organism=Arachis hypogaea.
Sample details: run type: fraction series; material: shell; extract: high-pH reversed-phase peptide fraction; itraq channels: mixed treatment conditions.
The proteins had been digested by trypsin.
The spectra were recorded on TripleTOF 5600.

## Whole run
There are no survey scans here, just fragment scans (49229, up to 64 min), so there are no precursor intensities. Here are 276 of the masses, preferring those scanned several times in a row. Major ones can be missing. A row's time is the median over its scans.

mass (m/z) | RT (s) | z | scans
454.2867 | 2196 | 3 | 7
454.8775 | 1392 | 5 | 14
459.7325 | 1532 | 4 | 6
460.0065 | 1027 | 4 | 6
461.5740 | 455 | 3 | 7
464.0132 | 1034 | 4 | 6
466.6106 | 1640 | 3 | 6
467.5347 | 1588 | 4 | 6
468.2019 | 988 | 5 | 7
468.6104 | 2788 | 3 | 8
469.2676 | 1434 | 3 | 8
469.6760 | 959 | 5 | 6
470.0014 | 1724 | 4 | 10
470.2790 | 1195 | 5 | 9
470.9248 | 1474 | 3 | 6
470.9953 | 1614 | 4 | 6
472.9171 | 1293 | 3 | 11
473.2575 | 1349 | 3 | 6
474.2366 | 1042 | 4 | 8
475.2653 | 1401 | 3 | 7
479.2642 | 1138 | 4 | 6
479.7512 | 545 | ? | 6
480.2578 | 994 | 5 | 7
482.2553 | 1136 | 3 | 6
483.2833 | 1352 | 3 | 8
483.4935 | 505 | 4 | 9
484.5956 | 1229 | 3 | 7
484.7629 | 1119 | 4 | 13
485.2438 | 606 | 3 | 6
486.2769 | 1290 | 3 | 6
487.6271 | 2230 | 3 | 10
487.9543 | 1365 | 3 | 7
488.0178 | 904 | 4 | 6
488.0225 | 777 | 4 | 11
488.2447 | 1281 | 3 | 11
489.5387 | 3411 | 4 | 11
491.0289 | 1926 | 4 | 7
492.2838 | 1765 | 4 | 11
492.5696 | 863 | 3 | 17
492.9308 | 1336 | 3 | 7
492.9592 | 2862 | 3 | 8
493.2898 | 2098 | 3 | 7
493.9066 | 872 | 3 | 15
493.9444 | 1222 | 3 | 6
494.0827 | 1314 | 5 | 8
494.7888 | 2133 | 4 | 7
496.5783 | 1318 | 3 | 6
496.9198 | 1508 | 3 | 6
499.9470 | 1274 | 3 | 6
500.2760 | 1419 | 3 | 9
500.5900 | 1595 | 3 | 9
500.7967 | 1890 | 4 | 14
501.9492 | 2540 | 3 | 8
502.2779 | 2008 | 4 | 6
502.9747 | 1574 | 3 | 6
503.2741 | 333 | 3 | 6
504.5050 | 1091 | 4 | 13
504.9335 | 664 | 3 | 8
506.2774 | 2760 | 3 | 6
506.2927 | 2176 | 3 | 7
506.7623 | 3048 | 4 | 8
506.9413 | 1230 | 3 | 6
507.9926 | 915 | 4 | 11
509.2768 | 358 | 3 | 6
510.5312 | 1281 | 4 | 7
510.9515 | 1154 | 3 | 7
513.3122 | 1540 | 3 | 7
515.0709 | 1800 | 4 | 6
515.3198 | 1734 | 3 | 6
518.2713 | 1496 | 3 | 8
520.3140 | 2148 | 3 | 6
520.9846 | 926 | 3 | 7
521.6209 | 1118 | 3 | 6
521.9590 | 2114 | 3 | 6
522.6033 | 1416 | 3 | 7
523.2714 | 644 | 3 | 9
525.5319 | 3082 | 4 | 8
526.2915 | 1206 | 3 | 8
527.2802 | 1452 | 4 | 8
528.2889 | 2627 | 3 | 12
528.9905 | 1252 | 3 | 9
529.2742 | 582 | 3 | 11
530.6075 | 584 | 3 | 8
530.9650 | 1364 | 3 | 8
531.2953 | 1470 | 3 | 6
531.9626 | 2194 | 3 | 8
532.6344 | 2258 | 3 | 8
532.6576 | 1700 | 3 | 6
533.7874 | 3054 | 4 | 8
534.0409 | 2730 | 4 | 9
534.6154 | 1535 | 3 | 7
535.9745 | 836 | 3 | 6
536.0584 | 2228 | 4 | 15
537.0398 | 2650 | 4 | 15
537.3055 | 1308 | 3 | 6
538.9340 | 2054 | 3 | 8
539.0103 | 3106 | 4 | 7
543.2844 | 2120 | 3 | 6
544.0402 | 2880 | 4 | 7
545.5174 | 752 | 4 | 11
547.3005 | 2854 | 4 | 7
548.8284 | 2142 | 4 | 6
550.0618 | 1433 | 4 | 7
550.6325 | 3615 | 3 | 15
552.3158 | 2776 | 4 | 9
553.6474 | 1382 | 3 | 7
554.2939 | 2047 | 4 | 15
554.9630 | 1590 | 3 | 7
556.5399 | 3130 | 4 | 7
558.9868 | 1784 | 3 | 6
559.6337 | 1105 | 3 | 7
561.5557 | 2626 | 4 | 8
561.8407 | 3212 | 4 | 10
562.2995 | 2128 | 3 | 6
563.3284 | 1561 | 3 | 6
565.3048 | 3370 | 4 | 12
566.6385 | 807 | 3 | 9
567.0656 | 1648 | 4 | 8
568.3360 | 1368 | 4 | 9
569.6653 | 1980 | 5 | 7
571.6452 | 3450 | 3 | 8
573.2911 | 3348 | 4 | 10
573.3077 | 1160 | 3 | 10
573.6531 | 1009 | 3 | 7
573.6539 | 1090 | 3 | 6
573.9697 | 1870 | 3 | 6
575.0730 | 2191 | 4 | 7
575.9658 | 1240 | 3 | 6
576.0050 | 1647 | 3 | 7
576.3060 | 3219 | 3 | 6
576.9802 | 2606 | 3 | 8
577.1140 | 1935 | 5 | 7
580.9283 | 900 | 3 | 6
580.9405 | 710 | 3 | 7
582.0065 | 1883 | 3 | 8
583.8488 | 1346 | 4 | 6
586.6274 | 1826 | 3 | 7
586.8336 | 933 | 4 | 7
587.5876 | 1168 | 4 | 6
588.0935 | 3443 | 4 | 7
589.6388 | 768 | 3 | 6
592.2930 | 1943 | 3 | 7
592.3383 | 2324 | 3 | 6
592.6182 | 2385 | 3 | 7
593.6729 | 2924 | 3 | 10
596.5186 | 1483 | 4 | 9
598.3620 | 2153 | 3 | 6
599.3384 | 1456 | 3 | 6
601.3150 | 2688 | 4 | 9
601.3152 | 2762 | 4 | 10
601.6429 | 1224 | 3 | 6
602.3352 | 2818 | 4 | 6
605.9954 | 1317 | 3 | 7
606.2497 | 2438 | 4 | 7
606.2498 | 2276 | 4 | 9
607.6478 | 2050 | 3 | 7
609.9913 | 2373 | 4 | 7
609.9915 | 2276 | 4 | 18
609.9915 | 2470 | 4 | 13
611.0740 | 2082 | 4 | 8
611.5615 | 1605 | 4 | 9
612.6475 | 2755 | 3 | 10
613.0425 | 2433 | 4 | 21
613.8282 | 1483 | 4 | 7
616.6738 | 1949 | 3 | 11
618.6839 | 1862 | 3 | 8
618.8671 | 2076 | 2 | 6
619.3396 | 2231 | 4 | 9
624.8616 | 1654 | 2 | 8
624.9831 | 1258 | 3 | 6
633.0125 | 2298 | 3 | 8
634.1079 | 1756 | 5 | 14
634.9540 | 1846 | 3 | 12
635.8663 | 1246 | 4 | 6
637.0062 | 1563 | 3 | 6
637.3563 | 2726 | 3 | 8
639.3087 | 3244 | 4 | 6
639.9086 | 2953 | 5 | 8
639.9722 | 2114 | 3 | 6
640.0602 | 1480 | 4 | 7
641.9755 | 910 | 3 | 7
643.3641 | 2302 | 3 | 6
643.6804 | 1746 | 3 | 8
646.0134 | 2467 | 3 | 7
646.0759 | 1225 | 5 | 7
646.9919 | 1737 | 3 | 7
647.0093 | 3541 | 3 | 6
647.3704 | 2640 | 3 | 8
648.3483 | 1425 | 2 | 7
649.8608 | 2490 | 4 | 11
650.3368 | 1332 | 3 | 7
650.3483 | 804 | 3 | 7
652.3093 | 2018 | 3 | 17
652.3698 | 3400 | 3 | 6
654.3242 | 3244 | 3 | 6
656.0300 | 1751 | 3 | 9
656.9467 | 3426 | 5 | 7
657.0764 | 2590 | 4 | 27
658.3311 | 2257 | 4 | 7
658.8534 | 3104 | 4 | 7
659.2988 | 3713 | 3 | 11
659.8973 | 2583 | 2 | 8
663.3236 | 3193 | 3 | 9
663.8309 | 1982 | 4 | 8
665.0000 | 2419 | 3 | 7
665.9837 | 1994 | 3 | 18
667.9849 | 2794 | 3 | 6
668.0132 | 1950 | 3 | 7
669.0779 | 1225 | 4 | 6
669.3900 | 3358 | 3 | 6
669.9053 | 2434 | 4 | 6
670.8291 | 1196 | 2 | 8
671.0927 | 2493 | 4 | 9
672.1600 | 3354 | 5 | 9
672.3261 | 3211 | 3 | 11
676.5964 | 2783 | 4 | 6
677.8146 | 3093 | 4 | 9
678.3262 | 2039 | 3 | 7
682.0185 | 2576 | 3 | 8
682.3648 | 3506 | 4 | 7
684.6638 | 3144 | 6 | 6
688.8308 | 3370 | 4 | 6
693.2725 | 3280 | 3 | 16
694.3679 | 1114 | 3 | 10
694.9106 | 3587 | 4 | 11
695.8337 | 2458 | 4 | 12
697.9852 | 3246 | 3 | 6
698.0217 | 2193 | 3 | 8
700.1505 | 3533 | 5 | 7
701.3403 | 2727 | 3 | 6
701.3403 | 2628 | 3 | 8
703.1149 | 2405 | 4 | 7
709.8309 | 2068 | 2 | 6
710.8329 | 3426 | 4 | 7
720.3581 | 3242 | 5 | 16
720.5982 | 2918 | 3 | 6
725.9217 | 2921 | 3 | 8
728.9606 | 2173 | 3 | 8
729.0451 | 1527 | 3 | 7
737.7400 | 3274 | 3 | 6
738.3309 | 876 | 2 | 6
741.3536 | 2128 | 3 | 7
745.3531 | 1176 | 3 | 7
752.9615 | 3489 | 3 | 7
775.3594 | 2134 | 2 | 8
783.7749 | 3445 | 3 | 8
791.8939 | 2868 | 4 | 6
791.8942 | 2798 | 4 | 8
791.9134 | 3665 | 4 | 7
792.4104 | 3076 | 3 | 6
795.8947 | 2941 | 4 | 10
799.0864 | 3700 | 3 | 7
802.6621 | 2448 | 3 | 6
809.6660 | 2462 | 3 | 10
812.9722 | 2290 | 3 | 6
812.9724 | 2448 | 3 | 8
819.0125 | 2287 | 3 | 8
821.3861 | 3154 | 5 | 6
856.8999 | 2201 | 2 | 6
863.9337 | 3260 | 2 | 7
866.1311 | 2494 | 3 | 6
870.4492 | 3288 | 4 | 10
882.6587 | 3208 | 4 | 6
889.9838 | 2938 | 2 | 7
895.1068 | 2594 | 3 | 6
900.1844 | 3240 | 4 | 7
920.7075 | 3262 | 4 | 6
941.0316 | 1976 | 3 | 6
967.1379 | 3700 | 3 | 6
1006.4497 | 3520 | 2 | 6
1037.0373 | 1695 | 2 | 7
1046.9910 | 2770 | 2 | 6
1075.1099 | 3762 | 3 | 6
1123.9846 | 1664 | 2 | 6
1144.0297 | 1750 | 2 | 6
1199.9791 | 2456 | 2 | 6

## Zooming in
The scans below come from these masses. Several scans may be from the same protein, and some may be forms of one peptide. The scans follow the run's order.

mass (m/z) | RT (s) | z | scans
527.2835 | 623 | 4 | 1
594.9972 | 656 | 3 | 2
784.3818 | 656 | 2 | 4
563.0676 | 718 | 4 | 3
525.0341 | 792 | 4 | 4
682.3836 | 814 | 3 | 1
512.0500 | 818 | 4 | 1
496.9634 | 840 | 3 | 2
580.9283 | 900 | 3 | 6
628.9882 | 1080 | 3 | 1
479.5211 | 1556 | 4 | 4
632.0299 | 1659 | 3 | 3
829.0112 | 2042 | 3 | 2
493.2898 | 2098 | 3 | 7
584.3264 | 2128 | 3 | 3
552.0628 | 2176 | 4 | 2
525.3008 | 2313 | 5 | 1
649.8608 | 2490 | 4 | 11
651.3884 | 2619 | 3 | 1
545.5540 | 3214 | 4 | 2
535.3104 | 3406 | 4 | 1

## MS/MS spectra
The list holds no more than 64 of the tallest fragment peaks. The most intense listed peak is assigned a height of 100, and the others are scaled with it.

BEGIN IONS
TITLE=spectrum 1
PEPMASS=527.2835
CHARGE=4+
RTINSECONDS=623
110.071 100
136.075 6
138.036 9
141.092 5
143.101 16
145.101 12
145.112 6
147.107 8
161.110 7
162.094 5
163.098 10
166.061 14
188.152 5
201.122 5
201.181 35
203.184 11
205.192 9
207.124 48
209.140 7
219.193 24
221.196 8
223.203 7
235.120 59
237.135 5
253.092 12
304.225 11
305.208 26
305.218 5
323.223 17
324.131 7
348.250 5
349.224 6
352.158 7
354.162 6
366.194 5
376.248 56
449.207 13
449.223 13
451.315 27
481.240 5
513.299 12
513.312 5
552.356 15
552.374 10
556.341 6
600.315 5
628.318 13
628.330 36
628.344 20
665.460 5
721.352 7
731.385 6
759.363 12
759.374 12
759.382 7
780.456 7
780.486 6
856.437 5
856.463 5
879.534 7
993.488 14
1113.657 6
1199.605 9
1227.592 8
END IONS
Peak labels: y1 at 451.315; y2 at 552.374; y3 at 665.460; y4 at 780.486; y5 at 879.534; y7 at 1113.657; b1 at 376.248; b2 at 513.312; b3 at 628.330; b4 at 759.374; b5 at 856.437; b6 at 993.488; b8 at 1227.592; b10 2+ at 721.352; b10 3+ at 481.240; y10-NH3 2+ at 731.385; a1 at 348.250; a8 at 1199.605; HVD internal at 352.158; imm H at 110.071; tag ion at 305.208
Top hit: [+304.2054]-AHDMPHPHVDLTK[+304.2054] (confidence 99%)
Source protein: a variant or close relative of Cupin type-1 domain-containing protein (Ahy_B03g062349, A0A444ZU18)

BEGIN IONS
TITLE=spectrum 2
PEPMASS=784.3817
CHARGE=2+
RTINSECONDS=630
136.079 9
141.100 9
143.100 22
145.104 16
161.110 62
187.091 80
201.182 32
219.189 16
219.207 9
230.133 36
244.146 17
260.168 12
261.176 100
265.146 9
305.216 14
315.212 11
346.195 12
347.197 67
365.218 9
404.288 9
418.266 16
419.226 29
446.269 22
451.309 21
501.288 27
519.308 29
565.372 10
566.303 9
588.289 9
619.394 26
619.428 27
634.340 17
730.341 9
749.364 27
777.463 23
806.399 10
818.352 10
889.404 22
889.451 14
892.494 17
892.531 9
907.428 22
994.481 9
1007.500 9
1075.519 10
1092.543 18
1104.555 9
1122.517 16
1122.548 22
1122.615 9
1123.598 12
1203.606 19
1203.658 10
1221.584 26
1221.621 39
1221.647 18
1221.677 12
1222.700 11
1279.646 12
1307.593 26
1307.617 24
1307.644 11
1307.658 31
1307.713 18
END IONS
Peak labels: none made
Top hit: unknown

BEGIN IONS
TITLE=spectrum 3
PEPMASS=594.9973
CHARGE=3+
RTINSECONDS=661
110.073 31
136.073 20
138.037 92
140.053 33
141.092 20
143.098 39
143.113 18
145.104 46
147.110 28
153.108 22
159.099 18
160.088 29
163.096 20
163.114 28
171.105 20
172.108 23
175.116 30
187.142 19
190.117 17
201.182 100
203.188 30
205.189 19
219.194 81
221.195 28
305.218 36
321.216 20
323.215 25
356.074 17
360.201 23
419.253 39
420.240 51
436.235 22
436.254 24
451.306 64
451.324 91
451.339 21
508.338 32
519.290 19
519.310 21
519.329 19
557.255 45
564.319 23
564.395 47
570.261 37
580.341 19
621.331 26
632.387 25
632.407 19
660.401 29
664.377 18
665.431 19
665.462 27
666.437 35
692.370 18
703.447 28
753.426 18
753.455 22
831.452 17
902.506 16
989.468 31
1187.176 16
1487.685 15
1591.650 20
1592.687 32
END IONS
Peak labels: y1 at 451.324; y2 at 508.338; y5 at 753.455; b1 at 420.240; b2 at 519.310; b3 at 632.387; b4 at 703.447; b6 at 902.506; tag ion at 305.218
Top hit: [+304.2054]-DVIAQAQSGTGK[+304.2054] (confidence 90%)
Source protein: RNA helicase (Ahy_A03g010384, A0A445DMJ3)

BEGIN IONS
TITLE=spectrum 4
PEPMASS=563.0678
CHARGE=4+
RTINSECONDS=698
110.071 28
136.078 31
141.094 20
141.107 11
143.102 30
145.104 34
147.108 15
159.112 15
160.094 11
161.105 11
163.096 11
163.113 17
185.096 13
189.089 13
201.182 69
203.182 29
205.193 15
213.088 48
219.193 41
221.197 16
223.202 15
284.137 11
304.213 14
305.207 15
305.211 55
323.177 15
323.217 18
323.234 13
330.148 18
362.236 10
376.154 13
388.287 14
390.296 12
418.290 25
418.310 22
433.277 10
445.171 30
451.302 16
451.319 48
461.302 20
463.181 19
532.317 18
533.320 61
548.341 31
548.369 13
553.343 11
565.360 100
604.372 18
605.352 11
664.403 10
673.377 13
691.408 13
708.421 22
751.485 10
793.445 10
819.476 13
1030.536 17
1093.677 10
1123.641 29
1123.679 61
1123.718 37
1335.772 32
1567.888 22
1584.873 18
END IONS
Peak labels: y1 at 451.319; y2 at 565.360; y3 at 664.403; y4 at 751.485; b1 at 418.290; b2 at 533.320; b3 at 604.372; b4 at 691.408; b5 at 1123.679; b7 at 1335.772; b9 2+ at 793.445; y2-NH3 at 548.341; b4-H2O at 673.377; b5-H2O 2+ at 553.343; b9-H2O at 1567.888; a1 at 390.296; PDY internal at 376.154; PDYS internal at 463.181; imm Y at 136.078; tag ion at 305.211
Top hit: [+304.2054]-IDASK[+304.2054]PDYSVNK[+304.2054] (confidence 99%)
Source protein: Cupin type-1 domain-containing protein (Ahy_B03g062349, A0A444ZU18)

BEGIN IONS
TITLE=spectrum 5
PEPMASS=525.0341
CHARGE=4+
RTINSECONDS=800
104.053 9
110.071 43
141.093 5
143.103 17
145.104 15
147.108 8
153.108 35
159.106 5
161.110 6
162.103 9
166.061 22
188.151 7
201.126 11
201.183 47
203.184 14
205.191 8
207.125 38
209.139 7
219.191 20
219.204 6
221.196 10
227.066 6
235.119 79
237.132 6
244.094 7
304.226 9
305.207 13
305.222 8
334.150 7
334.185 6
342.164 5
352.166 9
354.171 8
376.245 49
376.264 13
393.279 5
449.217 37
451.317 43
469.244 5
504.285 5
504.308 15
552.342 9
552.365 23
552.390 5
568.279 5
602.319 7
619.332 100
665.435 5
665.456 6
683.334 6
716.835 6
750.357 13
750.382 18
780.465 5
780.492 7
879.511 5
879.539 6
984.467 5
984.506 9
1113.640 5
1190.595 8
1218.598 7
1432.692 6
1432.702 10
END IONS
Peak labels: y1 at 451.317; y2 at 552.365; y3 at 665.456; y4 at 780.465; y5 at 879.539; y7 at 1113.640; b1 at 376.245; b2 at 504.308; b3 at 619.332; b4 at 750.382; b6 at 984.506; b8 at 1218.598; b10 at 1432.692; b10 2+ at 716.835; b3-NH3 at 602.319; a8 at 1190.595; PHV internal at 334.185; HVD internal at 352.166; PHVD internal at 449.217; PHPHVD internal at 683.334; imm M at 104.053; imm H at 110.071; tag ion at 305.207
Top hit: [+304.2054]-AQDMPHPHVDLTK[+304.2054] (confidence 99%)
Source protein: Cupin type-1 domain-containing protein (Ahy_B03g062349, A0A444ZU18)

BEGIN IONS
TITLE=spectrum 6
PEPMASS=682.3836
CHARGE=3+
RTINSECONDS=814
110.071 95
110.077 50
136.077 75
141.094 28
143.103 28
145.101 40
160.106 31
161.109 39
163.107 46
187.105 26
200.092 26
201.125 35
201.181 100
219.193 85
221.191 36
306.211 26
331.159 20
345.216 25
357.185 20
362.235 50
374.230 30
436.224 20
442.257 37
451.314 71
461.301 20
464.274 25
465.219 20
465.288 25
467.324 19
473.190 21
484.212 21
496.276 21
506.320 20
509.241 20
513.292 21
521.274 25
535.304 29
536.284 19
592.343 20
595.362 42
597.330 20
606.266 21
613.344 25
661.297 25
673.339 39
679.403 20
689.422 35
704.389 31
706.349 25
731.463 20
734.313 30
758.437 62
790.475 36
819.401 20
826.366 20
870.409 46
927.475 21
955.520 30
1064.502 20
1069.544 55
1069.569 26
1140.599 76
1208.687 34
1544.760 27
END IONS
Peak labels: y1 at 451.314; y3 at 679.403; b1 at 461.301; b3 at 689.422; b3 2+ at 345.216; b5 at 955.520; b6 at 1069.569; b6 2+ at 535.304; b7 at 1140.599; imm H at 110.071
Top hit: [+304.2054]-RLDEHNAILEVK[+304.2054] (confidence 99%)
Source protein: Nuclear matrix constituent protein 1-like protein (Ahy_Scaffold8g108475, A0A444WP11)

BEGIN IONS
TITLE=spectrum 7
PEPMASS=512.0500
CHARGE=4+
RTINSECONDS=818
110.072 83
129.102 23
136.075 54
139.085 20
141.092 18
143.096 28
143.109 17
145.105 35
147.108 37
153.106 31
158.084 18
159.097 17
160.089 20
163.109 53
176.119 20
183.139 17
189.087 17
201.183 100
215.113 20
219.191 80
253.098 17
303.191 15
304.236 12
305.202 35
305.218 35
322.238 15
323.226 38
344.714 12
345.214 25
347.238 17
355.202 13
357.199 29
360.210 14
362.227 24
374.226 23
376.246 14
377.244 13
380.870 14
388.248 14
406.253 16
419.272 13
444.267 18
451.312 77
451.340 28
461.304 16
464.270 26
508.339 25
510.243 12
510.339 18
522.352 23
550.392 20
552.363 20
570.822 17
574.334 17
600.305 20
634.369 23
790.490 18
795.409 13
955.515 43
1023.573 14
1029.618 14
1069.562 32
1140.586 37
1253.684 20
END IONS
The same neutral mass as scan 6, in a different charge state and at about the same time. The peaks in common include that scan's b1, b3 2+, b5, b6, b7 and y1.
Peak labels: y1 at 451.312; y2 at 550.392; b1 at 461.304; b3 2+ at 345.214; b5 at 955.515; b6 at 1069.562; b6 3+ at 357.199; b7 at 1140.586; b7 2+ at 570.822; b7 3+ at 380.870; b8 at 1253.684; y4-NH3 2+ at 388.248; imm H at 110.072
Top hit: [+304.2054]-RLDEHNAILEVK[+304.2054] (confidence 99%)
Source protein: Nuclear matrix constituent protein 1-like protein (Ahy_Scaffold8g108475, A0A444WP11)

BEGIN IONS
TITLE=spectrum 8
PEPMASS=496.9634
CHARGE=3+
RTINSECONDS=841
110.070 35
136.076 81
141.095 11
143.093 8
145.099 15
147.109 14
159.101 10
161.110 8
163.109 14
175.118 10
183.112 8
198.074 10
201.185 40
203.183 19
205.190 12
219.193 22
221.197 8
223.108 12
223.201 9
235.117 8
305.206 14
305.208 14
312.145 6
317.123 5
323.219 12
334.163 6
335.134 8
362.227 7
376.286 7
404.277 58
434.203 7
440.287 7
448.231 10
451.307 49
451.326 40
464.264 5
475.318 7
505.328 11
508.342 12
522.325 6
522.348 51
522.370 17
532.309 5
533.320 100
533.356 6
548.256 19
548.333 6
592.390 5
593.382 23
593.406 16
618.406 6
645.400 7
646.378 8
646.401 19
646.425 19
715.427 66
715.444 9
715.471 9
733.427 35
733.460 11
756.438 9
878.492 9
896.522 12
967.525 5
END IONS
Peak labels: y1 at 451.307; y2 at 522.348; y3 at 593.382; y4 at 756.438; b1 at 404.277; b2 at 533.320; b3 at 646.401; b4 at 733.427; b6 at 967.525; b4-H2O at 715.427; b5-H2O at 878.492; a1 at 376.286; a2 at 505.328; a3 at 618.406; imm Y at 136.076; tag ion at 305.208
Top hit: [+304.2054]-VEISYAAK[+304.2054] (confidence 99%)
Source protein: Protein argonaute (Ahy_A04g021608, A0A445DKV8)

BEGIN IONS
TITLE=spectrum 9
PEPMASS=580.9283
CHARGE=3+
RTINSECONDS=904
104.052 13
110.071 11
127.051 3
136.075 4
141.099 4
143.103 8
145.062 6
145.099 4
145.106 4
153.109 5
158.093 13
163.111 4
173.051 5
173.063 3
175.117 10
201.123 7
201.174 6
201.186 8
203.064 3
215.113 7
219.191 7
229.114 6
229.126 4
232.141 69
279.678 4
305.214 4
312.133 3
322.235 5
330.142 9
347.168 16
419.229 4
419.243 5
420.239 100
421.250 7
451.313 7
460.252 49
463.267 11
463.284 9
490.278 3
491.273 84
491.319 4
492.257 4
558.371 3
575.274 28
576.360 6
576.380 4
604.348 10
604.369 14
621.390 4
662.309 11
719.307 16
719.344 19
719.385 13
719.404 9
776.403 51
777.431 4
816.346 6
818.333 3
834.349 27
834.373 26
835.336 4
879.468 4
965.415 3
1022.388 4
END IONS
Peak labels: none made
Top hit: unknown

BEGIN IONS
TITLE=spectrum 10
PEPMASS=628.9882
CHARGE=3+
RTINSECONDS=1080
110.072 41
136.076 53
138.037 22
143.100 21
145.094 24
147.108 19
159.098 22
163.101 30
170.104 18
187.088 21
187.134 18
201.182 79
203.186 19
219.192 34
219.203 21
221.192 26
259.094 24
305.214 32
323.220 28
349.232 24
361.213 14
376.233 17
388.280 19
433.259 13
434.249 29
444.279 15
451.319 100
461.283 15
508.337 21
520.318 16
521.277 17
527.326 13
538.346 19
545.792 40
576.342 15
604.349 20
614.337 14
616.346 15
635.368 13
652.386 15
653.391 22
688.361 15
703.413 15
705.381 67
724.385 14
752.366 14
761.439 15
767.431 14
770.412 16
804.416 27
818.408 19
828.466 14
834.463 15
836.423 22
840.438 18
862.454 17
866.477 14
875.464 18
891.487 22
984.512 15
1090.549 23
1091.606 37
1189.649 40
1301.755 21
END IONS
Peak labels: y5 at 604.349; y6 at 705.381; y8 at 891.487; b1 at 434.249; b2 at 521.277; b5 at 836.423; y6-NH3 at 688.361; b3-H2O at 616.346; b5-H2O at 818.408; tag ion at 305.214
Top hit: [+304.2054]-ESIN[+0.9840]SASSVTQTLSR (confidence 85%); or another sequence or form (confidence 15%)
Source protein: Enhancer of mRNA-decapping protein 4 WD40 repeat region domain-containing protein (Ahy_B01g051986, A0A445ANH3)

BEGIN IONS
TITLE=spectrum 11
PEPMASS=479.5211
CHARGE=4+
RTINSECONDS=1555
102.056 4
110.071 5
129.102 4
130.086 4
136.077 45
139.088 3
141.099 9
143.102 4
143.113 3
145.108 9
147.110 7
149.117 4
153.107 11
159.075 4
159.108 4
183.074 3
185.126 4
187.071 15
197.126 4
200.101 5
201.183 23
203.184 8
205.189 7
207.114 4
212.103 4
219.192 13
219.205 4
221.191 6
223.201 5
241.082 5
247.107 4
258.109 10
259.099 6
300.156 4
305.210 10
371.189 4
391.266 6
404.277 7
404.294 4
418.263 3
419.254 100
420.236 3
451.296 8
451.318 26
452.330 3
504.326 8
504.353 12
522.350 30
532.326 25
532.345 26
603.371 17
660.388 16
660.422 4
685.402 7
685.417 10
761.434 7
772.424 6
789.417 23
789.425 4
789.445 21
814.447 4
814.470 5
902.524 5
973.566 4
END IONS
Peak labels: y1 at 451.318; y2 at 522.350; y3 at 685.417; y4 at 814.470; b1 at 419.254; b2 at 532.345; b3 at 603.371; b4 at 660.388; b5 at 789.445; b6 at 902.524; b7 at 973.566; b5-NH3 at 772.424; a1 at 391.266; a2 at 504.353; a5 at 761.434; GE-CO internal at 159.075; LA internal at 185.126; GE internal at 187.071; AQ internal at 200.101; QE internal at 258.109; GEI internal at 300.156; LAGE internal at 371.189; imm E at 102.056; imm Y at 136.077; tag ion at 305.210
Top hit: [+304.2054]-NLAGEIAQEYAK[+304.2054] (confidence 99%)
Source protein: 26S proteasome non-ATPase regulatory subunit 2 homolog (Ahy_A03g015199, A0A445E060)

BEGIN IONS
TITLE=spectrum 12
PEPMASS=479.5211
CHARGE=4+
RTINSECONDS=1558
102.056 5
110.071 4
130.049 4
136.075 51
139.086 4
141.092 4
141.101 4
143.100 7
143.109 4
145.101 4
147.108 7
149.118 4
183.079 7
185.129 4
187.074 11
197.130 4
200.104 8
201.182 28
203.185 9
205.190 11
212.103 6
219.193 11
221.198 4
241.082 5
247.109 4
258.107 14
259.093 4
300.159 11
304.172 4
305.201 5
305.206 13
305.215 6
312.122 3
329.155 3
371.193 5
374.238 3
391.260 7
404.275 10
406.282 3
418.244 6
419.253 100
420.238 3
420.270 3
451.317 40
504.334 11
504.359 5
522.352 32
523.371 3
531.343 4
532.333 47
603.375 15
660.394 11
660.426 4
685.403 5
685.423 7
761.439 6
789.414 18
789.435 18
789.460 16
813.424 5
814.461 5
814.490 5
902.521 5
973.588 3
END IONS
Same precursor as scan 11 and at about the same time. Recurring here: that scan's b3, b4, b5, b6, y1, y2, y3 and y4.
Peak labels: y1 at 451.317; y2 at 522.352; y3 at 685.423; y4 at 814.461; b1 at 419.253; b2 at 532.333; b3 at 603.375; b4 at 660.394; b5 at 789.435; b6 at 902.521; a1 at 391.260; a2 at 504.334; a5 at 761.439; LA internal at 185.129; GE internal at 187.074; AQ internal at 200.104; QE internal at 258.107; GEI internal at 300.159; LAGE internal at 371.193; imm E at 102.056; imm Y at 136.075; tag ion at 305.215
Top hit: [+304.2054]-NLAGEIAQEYAK[+304.2054] (confidence 99%)
Source protein: 26S proteasome non-ATPase regulatory subunit 2 homolog (Ahy_A03g015199, A0A445E060)

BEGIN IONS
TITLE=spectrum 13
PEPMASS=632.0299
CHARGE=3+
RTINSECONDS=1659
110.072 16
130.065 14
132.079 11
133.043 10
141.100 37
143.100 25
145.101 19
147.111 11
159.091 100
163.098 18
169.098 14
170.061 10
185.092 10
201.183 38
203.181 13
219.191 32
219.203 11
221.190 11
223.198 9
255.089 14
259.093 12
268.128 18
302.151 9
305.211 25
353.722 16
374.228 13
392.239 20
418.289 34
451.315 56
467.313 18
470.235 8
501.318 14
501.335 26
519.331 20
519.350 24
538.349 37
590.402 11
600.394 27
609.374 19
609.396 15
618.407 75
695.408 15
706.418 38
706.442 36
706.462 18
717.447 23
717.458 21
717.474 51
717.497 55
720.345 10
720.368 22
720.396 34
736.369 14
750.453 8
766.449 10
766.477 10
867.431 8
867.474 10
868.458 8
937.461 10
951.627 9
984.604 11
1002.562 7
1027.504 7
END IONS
Peak labels: y1 at 451.315; y2 at 538.349; y3 at 609.396; y4 at 706.442; y4 2+ at 353.722; b1 at 418.289; b2 at 519.350; b3 at 618.407; b4 at 717.474; b2-H2O at 501.335; b3-H2O at 600.394; b7-H2O at 984.604; a3 at 590.402; imm W at 159.091; tag ion at 305.211
Top hit: [+304.2054]-ITVVPSTWPASK[+304.2054] (confidence 99%)
Source protein: carbamoyl-phosphate synthase (glutamine-hydrolyzing) (Ahy_B10g102265, A0A444X1R7)

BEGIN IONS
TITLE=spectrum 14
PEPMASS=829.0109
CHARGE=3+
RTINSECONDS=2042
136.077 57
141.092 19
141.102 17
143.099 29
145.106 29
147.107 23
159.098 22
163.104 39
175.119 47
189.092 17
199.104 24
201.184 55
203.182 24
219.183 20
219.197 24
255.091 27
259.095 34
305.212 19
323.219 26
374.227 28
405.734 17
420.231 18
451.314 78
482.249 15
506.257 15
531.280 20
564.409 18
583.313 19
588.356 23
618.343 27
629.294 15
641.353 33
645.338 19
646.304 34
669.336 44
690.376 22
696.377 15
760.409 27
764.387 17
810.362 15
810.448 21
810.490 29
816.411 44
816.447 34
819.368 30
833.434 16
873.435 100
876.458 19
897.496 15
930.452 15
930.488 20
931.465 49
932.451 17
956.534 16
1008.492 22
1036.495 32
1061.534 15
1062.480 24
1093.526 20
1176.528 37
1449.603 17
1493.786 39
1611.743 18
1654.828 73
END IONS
Peak labels: none made
Top hit: unassigned

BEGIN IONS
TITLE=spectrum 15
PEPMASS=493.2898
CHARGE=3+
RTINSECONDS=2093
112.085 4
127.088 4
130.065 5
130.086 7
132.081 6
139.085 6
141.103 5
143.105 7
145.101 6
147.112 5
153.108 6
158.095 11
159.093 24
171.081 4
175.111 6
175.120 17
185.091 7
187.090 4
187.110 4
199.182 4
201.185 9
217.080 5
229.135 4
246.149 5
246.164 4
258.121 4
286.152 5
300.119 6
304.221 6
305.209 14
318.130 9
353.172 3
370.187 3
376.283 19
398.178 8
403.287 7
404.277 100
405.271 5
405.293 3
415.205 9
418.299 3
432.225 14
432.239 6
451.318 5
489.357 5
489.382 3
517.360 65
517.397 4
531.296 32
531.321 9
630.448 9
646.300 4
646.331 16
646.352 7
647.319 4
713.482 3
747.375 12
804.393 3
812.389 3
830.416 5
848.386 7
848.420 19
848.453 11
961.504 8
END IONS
Peak labels: y1 at 175.120; y2 at 246.149; y3 at 432.239; y4 at 531.296; y5 at 646.331; y6 at 747.375; y7 at 848.420; y8 at 961.504; b1 at 404.277; b2 at 517.360; b3 at 630.448; y1-NH3 at 158.095; y2-NH3 at 229.135; y3-NH3 at 415.205; y7-H2O at 830.416; b4-H2O at 713.482; a1 at 376.283; a2 at 489.382; TD internal at 217.080; WA internal at 258.121; VW internal at 286.152; TTD-H2O internal at 300.119; TTD internal at 318.130; imm R-NH3 at 112.085; imm W at 159.093; tag ion at 305.209
Top hit: [+304.2054]-VLITTDVWAR (confidence 99%)
Source protein: RNA helicase (Ahy_A03g010384, A0A445DMJ3)

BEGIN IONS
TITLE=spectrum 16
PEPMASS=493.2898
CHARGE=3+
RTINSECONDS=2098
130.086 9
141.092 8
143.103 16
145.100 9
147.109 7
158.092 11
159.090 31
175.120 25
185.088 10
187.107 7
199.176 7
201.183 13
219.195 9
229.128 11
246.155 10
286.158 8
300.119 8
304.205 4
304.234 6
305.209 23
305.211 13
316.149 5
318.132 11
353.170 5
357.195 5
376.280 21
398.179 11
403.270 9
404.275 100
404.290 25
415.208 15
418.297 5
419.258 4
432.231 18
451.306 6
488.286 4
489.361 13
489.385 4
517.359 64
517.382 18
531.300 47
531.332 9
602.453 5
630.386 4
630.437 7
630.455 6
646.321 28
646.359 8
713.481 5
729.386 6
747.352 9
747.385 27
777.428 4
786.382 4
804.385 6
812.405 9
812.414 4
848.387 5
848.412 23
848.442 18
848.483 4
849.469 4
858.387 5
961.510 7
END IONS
Same precursor as scan 15 and at about the same time. Recurring here: that scan's y1, y2, y3, y4, y5, y6, y7 and y8.
Peak labels: y1 at 175.120; y2 at 246.155; y3 at 432.231; y4 at 531.300; y5 at 646.321; y6 at 747.385; y7 at 848.412; y8 at 961.510; b1 at 404.275; b2 at 517.359; b3 at 630.455; y1-NH3 at 158.092; y2-NH3 at 229.128; y3-NH3 at 415.208; y6-H2O at 729.386; b4-H2O at 713.481; a1 at 376.280; a2 at 489.361; a3 at 602.453; VW internal at 286.158; TTD-H2O internal at 300.119; TDV internal at 316.149; TTD internal at 318.132; VWA internal at 357.195; imm W at 159.090; tag ion at 305.211
Top hit: [+304.2054]-VLITTDVWAR (confidence 99%)
Source protein: RNA helicase (Ahy_A03g010384, A0A445DMJ3)

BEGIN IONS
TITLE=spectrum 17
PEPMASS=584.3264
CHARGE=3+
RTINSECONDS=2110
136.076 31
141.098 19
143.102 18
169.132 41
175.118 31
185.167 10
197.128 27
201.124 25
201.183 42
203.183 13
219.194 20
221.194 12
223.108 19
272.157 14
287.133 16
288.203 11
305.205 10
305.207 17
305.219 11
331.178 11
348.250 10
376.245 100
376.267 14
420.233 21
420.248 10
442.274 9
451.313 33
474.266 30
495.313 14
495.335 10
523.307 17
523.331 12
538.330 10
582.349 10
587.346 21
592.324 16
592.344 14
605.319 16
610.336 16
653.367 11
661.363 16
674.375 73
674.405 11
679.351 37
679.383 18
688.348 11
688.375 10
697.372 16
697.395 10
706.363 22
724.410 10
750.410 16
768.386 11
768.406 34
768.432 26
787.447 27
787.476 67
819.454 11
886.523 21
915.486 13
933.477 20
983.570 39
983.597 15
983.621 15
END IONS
Peak labels: y1 at 175.118; y4 at 474.266; y5 at 587.346; y6 at 674.375; y7 at 787.476; y8 at 886.523; y9 at 983.597; y13 2+ at 688.375; b1 at 376.245; b2 at 523.307; b3 at 610.336; b4 at 697.372; b5 at 768.432; y2-NH3 at 287.133; b3-H2O at 592.344; b4-H2O at 679.383; b5-H2O at 750.410; a1 at 348.250; a2 at 495.313; a3 at 582.349; PV-CO internal at 169.132; PV internal at 197.128; IS internal at 201.124; SLA internal at 272.157; tag ion at 305.207
Top hit: [+304.2054]-AFSSAPVISLAVER (confidence 99%)
Source protein: Coatomer subunit alpha (Ahy_A08g040049, A0A445BY27)

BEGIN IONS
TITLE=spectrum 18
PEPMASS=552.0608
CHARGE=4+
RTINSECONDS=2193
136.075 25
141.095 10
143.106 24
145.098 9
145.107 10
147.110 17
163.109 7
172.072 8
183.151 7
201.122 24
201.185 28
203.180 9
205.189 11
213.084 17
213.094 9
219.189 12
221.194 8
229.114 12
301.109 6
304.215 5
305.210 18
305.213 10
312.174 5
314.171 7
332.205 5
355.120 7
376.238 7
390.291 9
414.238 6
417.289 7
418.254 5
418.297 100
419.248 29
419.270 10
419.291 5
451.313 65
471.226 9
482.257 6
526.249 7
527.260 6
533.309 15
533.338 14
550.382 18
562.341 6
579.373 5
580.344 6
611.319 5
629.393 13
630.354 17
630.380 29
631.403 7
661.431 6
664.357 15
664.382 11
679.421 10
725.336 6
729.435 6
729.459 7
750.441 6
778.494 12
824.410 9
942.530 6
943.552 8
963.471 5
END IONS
Peak labels: y1 at 451.313; y2 at 550.382; y3 at 679.421; y4 at 778.494; b1 at 418.297; b3 at 630.380; b4 at 729.435; b6 at 943.552; y2-NH3 at 533.338; y3-H2O at 661.431; a1 at 390.291; DVV internal at 314.171; PDVVD internal at 526.249; tag ion at 305.210
Top hit: [+304.2054]-IPDVVDLGNAEVEVK[+304.2054] (confidence 99%)
Source protein: Enhancer of mRNA-decapping protein 4 WD40 repeat region domain-containing protein (Ahy_B01g051986, A0A445ANH3)

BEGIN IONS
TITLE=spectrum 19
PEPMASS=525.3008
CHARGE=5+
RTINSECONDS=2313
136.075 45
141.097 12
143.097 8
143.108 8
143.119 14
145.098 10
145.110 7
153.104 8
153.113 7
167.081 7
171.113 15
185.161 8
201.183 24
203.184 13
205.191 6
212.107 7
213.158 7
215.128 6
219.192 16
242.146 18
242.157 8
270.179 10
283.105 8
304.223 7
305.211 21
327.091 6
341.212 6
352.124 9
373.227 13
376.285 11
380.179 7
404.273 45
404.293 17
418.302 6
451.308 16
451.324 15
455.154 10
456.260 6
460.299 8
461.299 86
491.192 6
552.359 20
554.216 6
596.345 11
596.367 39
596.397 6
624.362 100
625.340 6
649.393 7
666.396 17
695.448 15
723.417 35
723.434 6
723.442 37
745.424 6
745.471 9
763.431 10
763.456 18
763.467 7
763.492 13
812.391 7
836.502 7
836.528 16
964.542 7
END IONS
Peak labels: y1 at 451.324; y2 at 552.359; y3 at 666.396; y4 at 763.456; b1 at 404.273; b2 at 461.299; b3 at 624.362; b4 at 723.434; b5 at 836.528; b6 at 964.542; y3-NH3 at 649.393; y4-H2O at 745.471; y4-H2O 2+ at 373.227; a1 at 376.285; a3 at 596.367; VA-CO internal at 143.119; VA internal at 171.113; VI-CO internal at 185.161; VI internal at 213.158; IQ internal at 242.146; GIV internal at 270.179; VIQ internal at 341.212; imm Y at 136.075; tag ion at 305.211
Top hit: [+304.2054]-VGYVIQGNNGVAGIVLPNTK[+304.2054] picked at isotope +1 (confidence 70%); or [+304.2054]-VGYVIQGNN[+0.9840]GVAGIVLPNTK[+304.2054] (confidence 25%)
The extra dalton could be deamidation or an isotope peak.
Source protein: a variant or close relative of Cupin type-1 domain-containing protein (Ahy_B03g062349, A0A444ZU18)

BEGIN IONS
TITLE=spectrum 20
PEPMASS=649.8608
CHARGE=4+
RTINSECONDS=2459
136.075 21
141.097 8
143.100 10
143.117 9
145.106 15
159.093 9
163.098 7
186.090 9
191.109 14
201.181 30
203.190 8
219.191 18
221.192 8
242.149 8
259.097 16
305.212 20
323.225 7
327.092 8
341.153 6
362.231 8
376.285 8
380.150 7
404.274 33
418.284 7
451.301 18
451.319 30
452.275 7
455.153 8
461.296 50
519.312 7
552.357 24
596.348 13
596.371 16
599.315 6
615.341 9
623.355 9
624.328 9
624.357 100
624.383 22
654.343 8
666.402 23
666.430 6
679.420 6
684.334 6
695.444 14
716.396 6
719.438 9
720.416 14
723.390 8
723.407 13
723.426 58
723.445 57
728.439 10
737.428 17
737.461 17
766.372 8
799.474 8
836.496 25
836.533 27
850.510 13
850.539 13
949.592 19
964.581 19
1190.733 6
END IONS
Peak labels: y1 at 451.319; y2 at 552.357; y3 at 666.402; y4 at 737.461; y5 at 850.539; y6 at 949.592; y9 at 1190.733; b1 at 404.274; b2 at 461.296; b3 at 624.357; b4 at 723.426; b5 at 836.533; b6 at 964.581; y4-H2O at 719.438; y4-NH3 at 720.416; a1 at 376.285; a3 at 596.371; a4 at 695.444; QG internal at 186.090; IQ internal at 242.149; imm Y at 136.075; tag ion at 305.212
Top hit: [+304.2054]-VGYVIQGNN[+0.9840]GVAGIVLANTK[+304.2054] (confidence 80%); or [+304.2054]-VGYVIQGN[+0.9840]NGVAGIVLANTK[+304.2054] (confidence 15%)
Too few site-determining ions to place the modification firmly.
Source protein: Cupin type-1 domain-containing protein (Ahy_B03g062349, A0A444ZU18)

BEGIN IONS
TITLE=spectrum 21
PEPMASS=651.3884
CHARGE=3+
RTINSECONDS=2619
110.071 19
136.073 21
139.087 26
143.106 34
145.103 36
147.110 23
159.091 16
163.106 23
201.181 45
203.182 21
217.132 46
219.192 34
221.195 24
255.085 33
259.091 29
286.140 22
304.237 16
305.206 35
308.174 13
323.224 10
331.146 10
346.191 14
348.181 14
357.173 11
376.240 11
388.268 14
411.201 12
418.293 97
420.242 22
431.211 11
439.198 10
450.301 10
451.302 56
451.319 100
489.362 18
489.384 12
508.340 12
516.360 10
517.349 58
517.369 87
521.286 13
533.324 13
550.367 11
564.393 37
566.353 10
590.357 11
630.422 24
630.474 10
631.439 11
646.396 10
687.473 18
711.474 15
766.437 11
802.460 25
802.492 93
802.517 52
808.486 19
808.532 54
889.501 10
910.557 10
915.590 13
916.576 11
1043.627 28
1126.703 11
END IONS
Peak labels: y1 at 451.319; y2 at 564.393; y3 at 711.474; y4 at 808.532; b1 at 418.293; b2 at 517.369; b3 at 630.474; b4 at 687.473; b5 at 802.492; b6 at 915.590; b7 at 1043.627; b8-H2O at 1126.703; a2 at 489.362; IGD internal at 286.140; DLQ internal at 357.173
Top hit: [+304.2054]-LVIGDLQTPFIK[+304.2054] (confidence 50%); or [+304.2054]-LVIGDIQTPFIK[+304.2054] (confidence 50%)
These differ only by I and L, which have the same mass.
Source protein: Coatomer subunit alpha (Ahy_A08g040049, A0A445BY27)

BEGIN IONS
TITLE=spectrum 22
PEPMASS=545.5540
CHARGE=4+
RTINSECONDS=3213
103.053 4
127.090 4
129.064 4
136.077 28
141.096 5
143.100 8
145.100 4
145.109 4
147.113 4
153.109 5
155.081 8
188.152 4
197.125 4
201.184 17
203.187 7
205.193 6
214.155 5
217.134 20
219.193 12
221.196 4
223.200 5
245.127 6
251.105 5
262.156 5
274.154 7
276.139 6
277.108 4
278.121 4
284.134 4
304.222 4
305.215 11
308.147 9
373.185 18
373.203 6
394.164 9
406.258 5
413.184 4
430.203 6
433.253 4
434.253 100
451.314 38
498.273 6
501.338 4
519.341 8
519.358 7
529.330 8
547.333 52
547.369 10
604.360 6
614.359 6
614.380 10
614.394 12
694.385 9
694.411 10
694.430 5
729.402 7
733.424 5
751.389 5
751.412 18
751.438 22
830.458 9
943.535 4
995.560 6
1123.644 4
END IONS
Peak labels: y1 at 451.314; y2 at 614.380; y3 at 729.402; y4 at 830.458; y5 at 943.535; b1 at 434.253; b2 at 547.333; b3 at 694.411; b4 at 751.438; b6 at 995.560; b7 at 1123.644; b2-H2O at 529.330; b4-H2O at 733.424; a1 at 406.258; a2 at 519.341; GP internal at 155.081; PF-CO internal at 217.134; PF internal at 245.127; PFQ internal at 373.185; GPFQ internal at 430.203; imm Y at 136.077; tag ion at 305.215
Top hit: [+304.2054]-EIFGPFQIITDYK[+304.2054] (confidence 99%)
Source protein: Aldehyde dehydrogenase domain-containing protein (Ahy_B01g056972, A0A445B037)

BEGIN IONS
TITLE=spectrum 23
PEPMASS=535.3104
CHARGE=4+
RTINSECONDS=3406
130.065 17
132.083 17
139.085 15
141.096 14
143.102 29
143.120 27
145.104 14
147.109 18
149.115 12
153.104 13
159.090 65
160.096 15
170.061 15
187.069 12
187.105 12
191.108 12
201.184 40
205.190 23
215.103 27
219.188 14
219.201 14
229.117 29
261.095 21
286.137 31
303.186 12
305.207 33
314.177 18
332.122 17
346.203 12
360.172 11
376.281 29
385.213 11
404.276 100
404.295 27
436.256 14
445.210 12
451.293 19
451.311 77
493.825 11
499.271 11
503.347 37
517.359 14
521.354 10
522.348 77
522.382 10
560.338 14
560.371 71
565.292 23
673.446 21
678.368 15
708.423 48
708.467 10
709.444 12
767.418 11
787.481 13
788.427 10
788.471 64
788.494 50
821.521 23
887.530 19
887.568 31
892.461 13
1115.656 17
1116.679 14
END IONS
Peak labels: y1 at 451.311; y2 at 522.348; y3 at 708.423; y4 at 821.521; b1 at 404.276; b2 at 503.347; b3 at 560.371; b4 at 673.446; b5 at 788.471; b6 at 887.530; b8 at 1115.656; y3-NH3 2+ at 346.203; a1 at 376.281; DV-CO internal at 187.105; DV internal at 215.103; ID internal at 229.117; GID internal at 286.137; EMA internal at 332.122; EMAL internal at 445.210; imm W at 159.090; tag ion at 305.207; imm W iso1 at 160.096
Top hit: [+304.2054]-VVGIDVVEMALWAK[+304.2054] (confidence 99%)
Source protein: Exocyst complex component Sec3 PIP2-binding N-terminal domain-containing protein (Ahy_B06g086057, A0A444YWN3)

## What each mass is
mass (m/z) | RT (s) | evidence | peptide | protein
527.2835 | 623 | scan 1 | [+304.2054]-AHDMPHPHVDLTK[+304.2054] | a variant or close relative of Cupin type-1 domain-containing protein (A0A444ZU18)
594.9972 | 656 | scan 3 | [+304.2054]-DVIAQAQSGTGK[+304.2054] | RNA helicase (A0A445DMJ3)
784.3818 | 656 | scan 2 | unknown | -
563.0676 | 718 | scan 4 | [+304.2054]-IDASK[+304.2054]PDYSVNK[+304.2054] | Cupin type-1 domain-containing protein (A0A444ZU18)
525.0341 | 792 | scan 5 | [+304.2054]-AQDMPHPHVDLTK[+304.2054] | Cupin type-1 domain-containing protein (A0A444ZU18)
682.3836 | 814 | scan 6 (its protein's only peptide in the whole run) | [+304.2054]-RLDEHNAILEVK[+304.2054] | Nuclear matrix constituent protein 1-like protein (A0A444WP11) (rests on one peptide)
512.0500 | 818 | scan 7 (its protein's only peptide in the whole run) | [+304.2054]-RLDEHNAILEVK[+304.2054] | Nuclear matrix constituent protein 1-like protein (A0A444WP11) (rests on one peptide)
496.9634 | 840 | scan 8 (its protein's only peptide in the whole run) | [+304.2054]-VEISYAAK[+304.2054] | Protein argonaute (A0A445DKV8) (rests on one peptide)
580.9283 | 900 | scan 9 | unknown | -
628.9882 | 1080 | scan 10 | [+304.2054]-ESIN[+0.9840]SASSVTQTLSR | Enhancer of mRNA-decapping protein 4 WD40 repeat region domain-containing protein (A0A445ANH3)
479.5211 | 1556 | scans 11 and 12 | [+304.2054]-NLAGEIAQEYAK[+304.2054] | 26S proteasome non-ATPase regulatory subunit 2 homolog (A0A445E060)
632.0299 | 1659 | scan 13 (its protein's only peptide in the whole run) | [+304.2054]-ITVVPSTWPASK[+304.2054] | carbamoyl-phosphate synthase (glutamine-hydrolyzing) (A0A444X1R7) (rests on one peptide)
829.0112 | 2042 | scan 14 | unknown | -
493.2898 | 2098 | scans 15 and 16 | [+304.2054]-VLITTDVWAR | RNA helicase (A0A445DMJ3)
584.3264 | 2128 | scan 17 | [+304.2054]-AFSSAPVISLAVER | Coatomer subunit alpha (A0A445BY27)
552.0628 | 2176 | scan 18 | [+304.2054]-IPDVVDLGNAEVEVK[+304.2054] | Enhancer of mRNA-decapping protein 4 WD40 repeat region domain-containing protein (A0A445ANH3)
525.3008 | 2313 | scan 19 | [+304.2054]-VGYVIQGNNGVAGIVLPNTK[+304.2054] picked at isotope +1 (uncertain) | a variant or close relative of Cupin type-1 domain-containing protein (A0A444ZU18)
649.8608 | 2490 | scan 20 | [+304.2054]-VGYVIQGNN[+0.9840]GVAGIVLANTK[+304.2054] (site uncertain) | Cupin type-1 domain-containing protein (A0A444ZU18)
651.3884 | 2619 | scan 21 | [+304.2054]-LVIGDLQTPFIK[+304.2054] (I or L uncertain) | Coatomer subunit alpha (A0A445BY27)
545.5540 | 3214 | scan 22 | [+304.2054]-EIFGPFQIITDYK[+304.2054] | Aldehyde dehydrogenase domain-containing protein (A0A445B037)
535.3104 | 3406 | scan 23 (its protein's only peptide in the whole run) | [+304.2054]-VVGIDVVEMALWAK[+304.2054] | Exocyst complex component Sec3 PIP2-binding N-terminal domain-containing protein (A0A444YWN3) (rests on one peptide)

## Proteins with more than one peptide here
- Scans 1, 4, 5, 19 and 20: 5 peptides of Cupin type-1 domain-containing protein (Ahy_B03g062349, A0A444ZU18) or of its close relatives.
- Scans 3, 15 and 16: 2 peptides of RNA helicase (Ahy_A03g010384, A0A445DMJ3). These scans cover residues 78-89 and 331-340 of its 412 residues.
- Scans 10 and 18: 2 peptides of Enhancer of mRNA-decapping protein 4 WD40 repeat region domain-containing protein (Ahy_B01g051986, A0A445ANH3). These scans cover residues 781-795 and 1179-1193 of its 2560 residues.
- Scans 17 and 21: 2 peptides of Coatomer subunit alpha (Ahy_A08g040049, A0A445BY27). These scans cover residues 484-495 and 968-981 of its 1219 residues.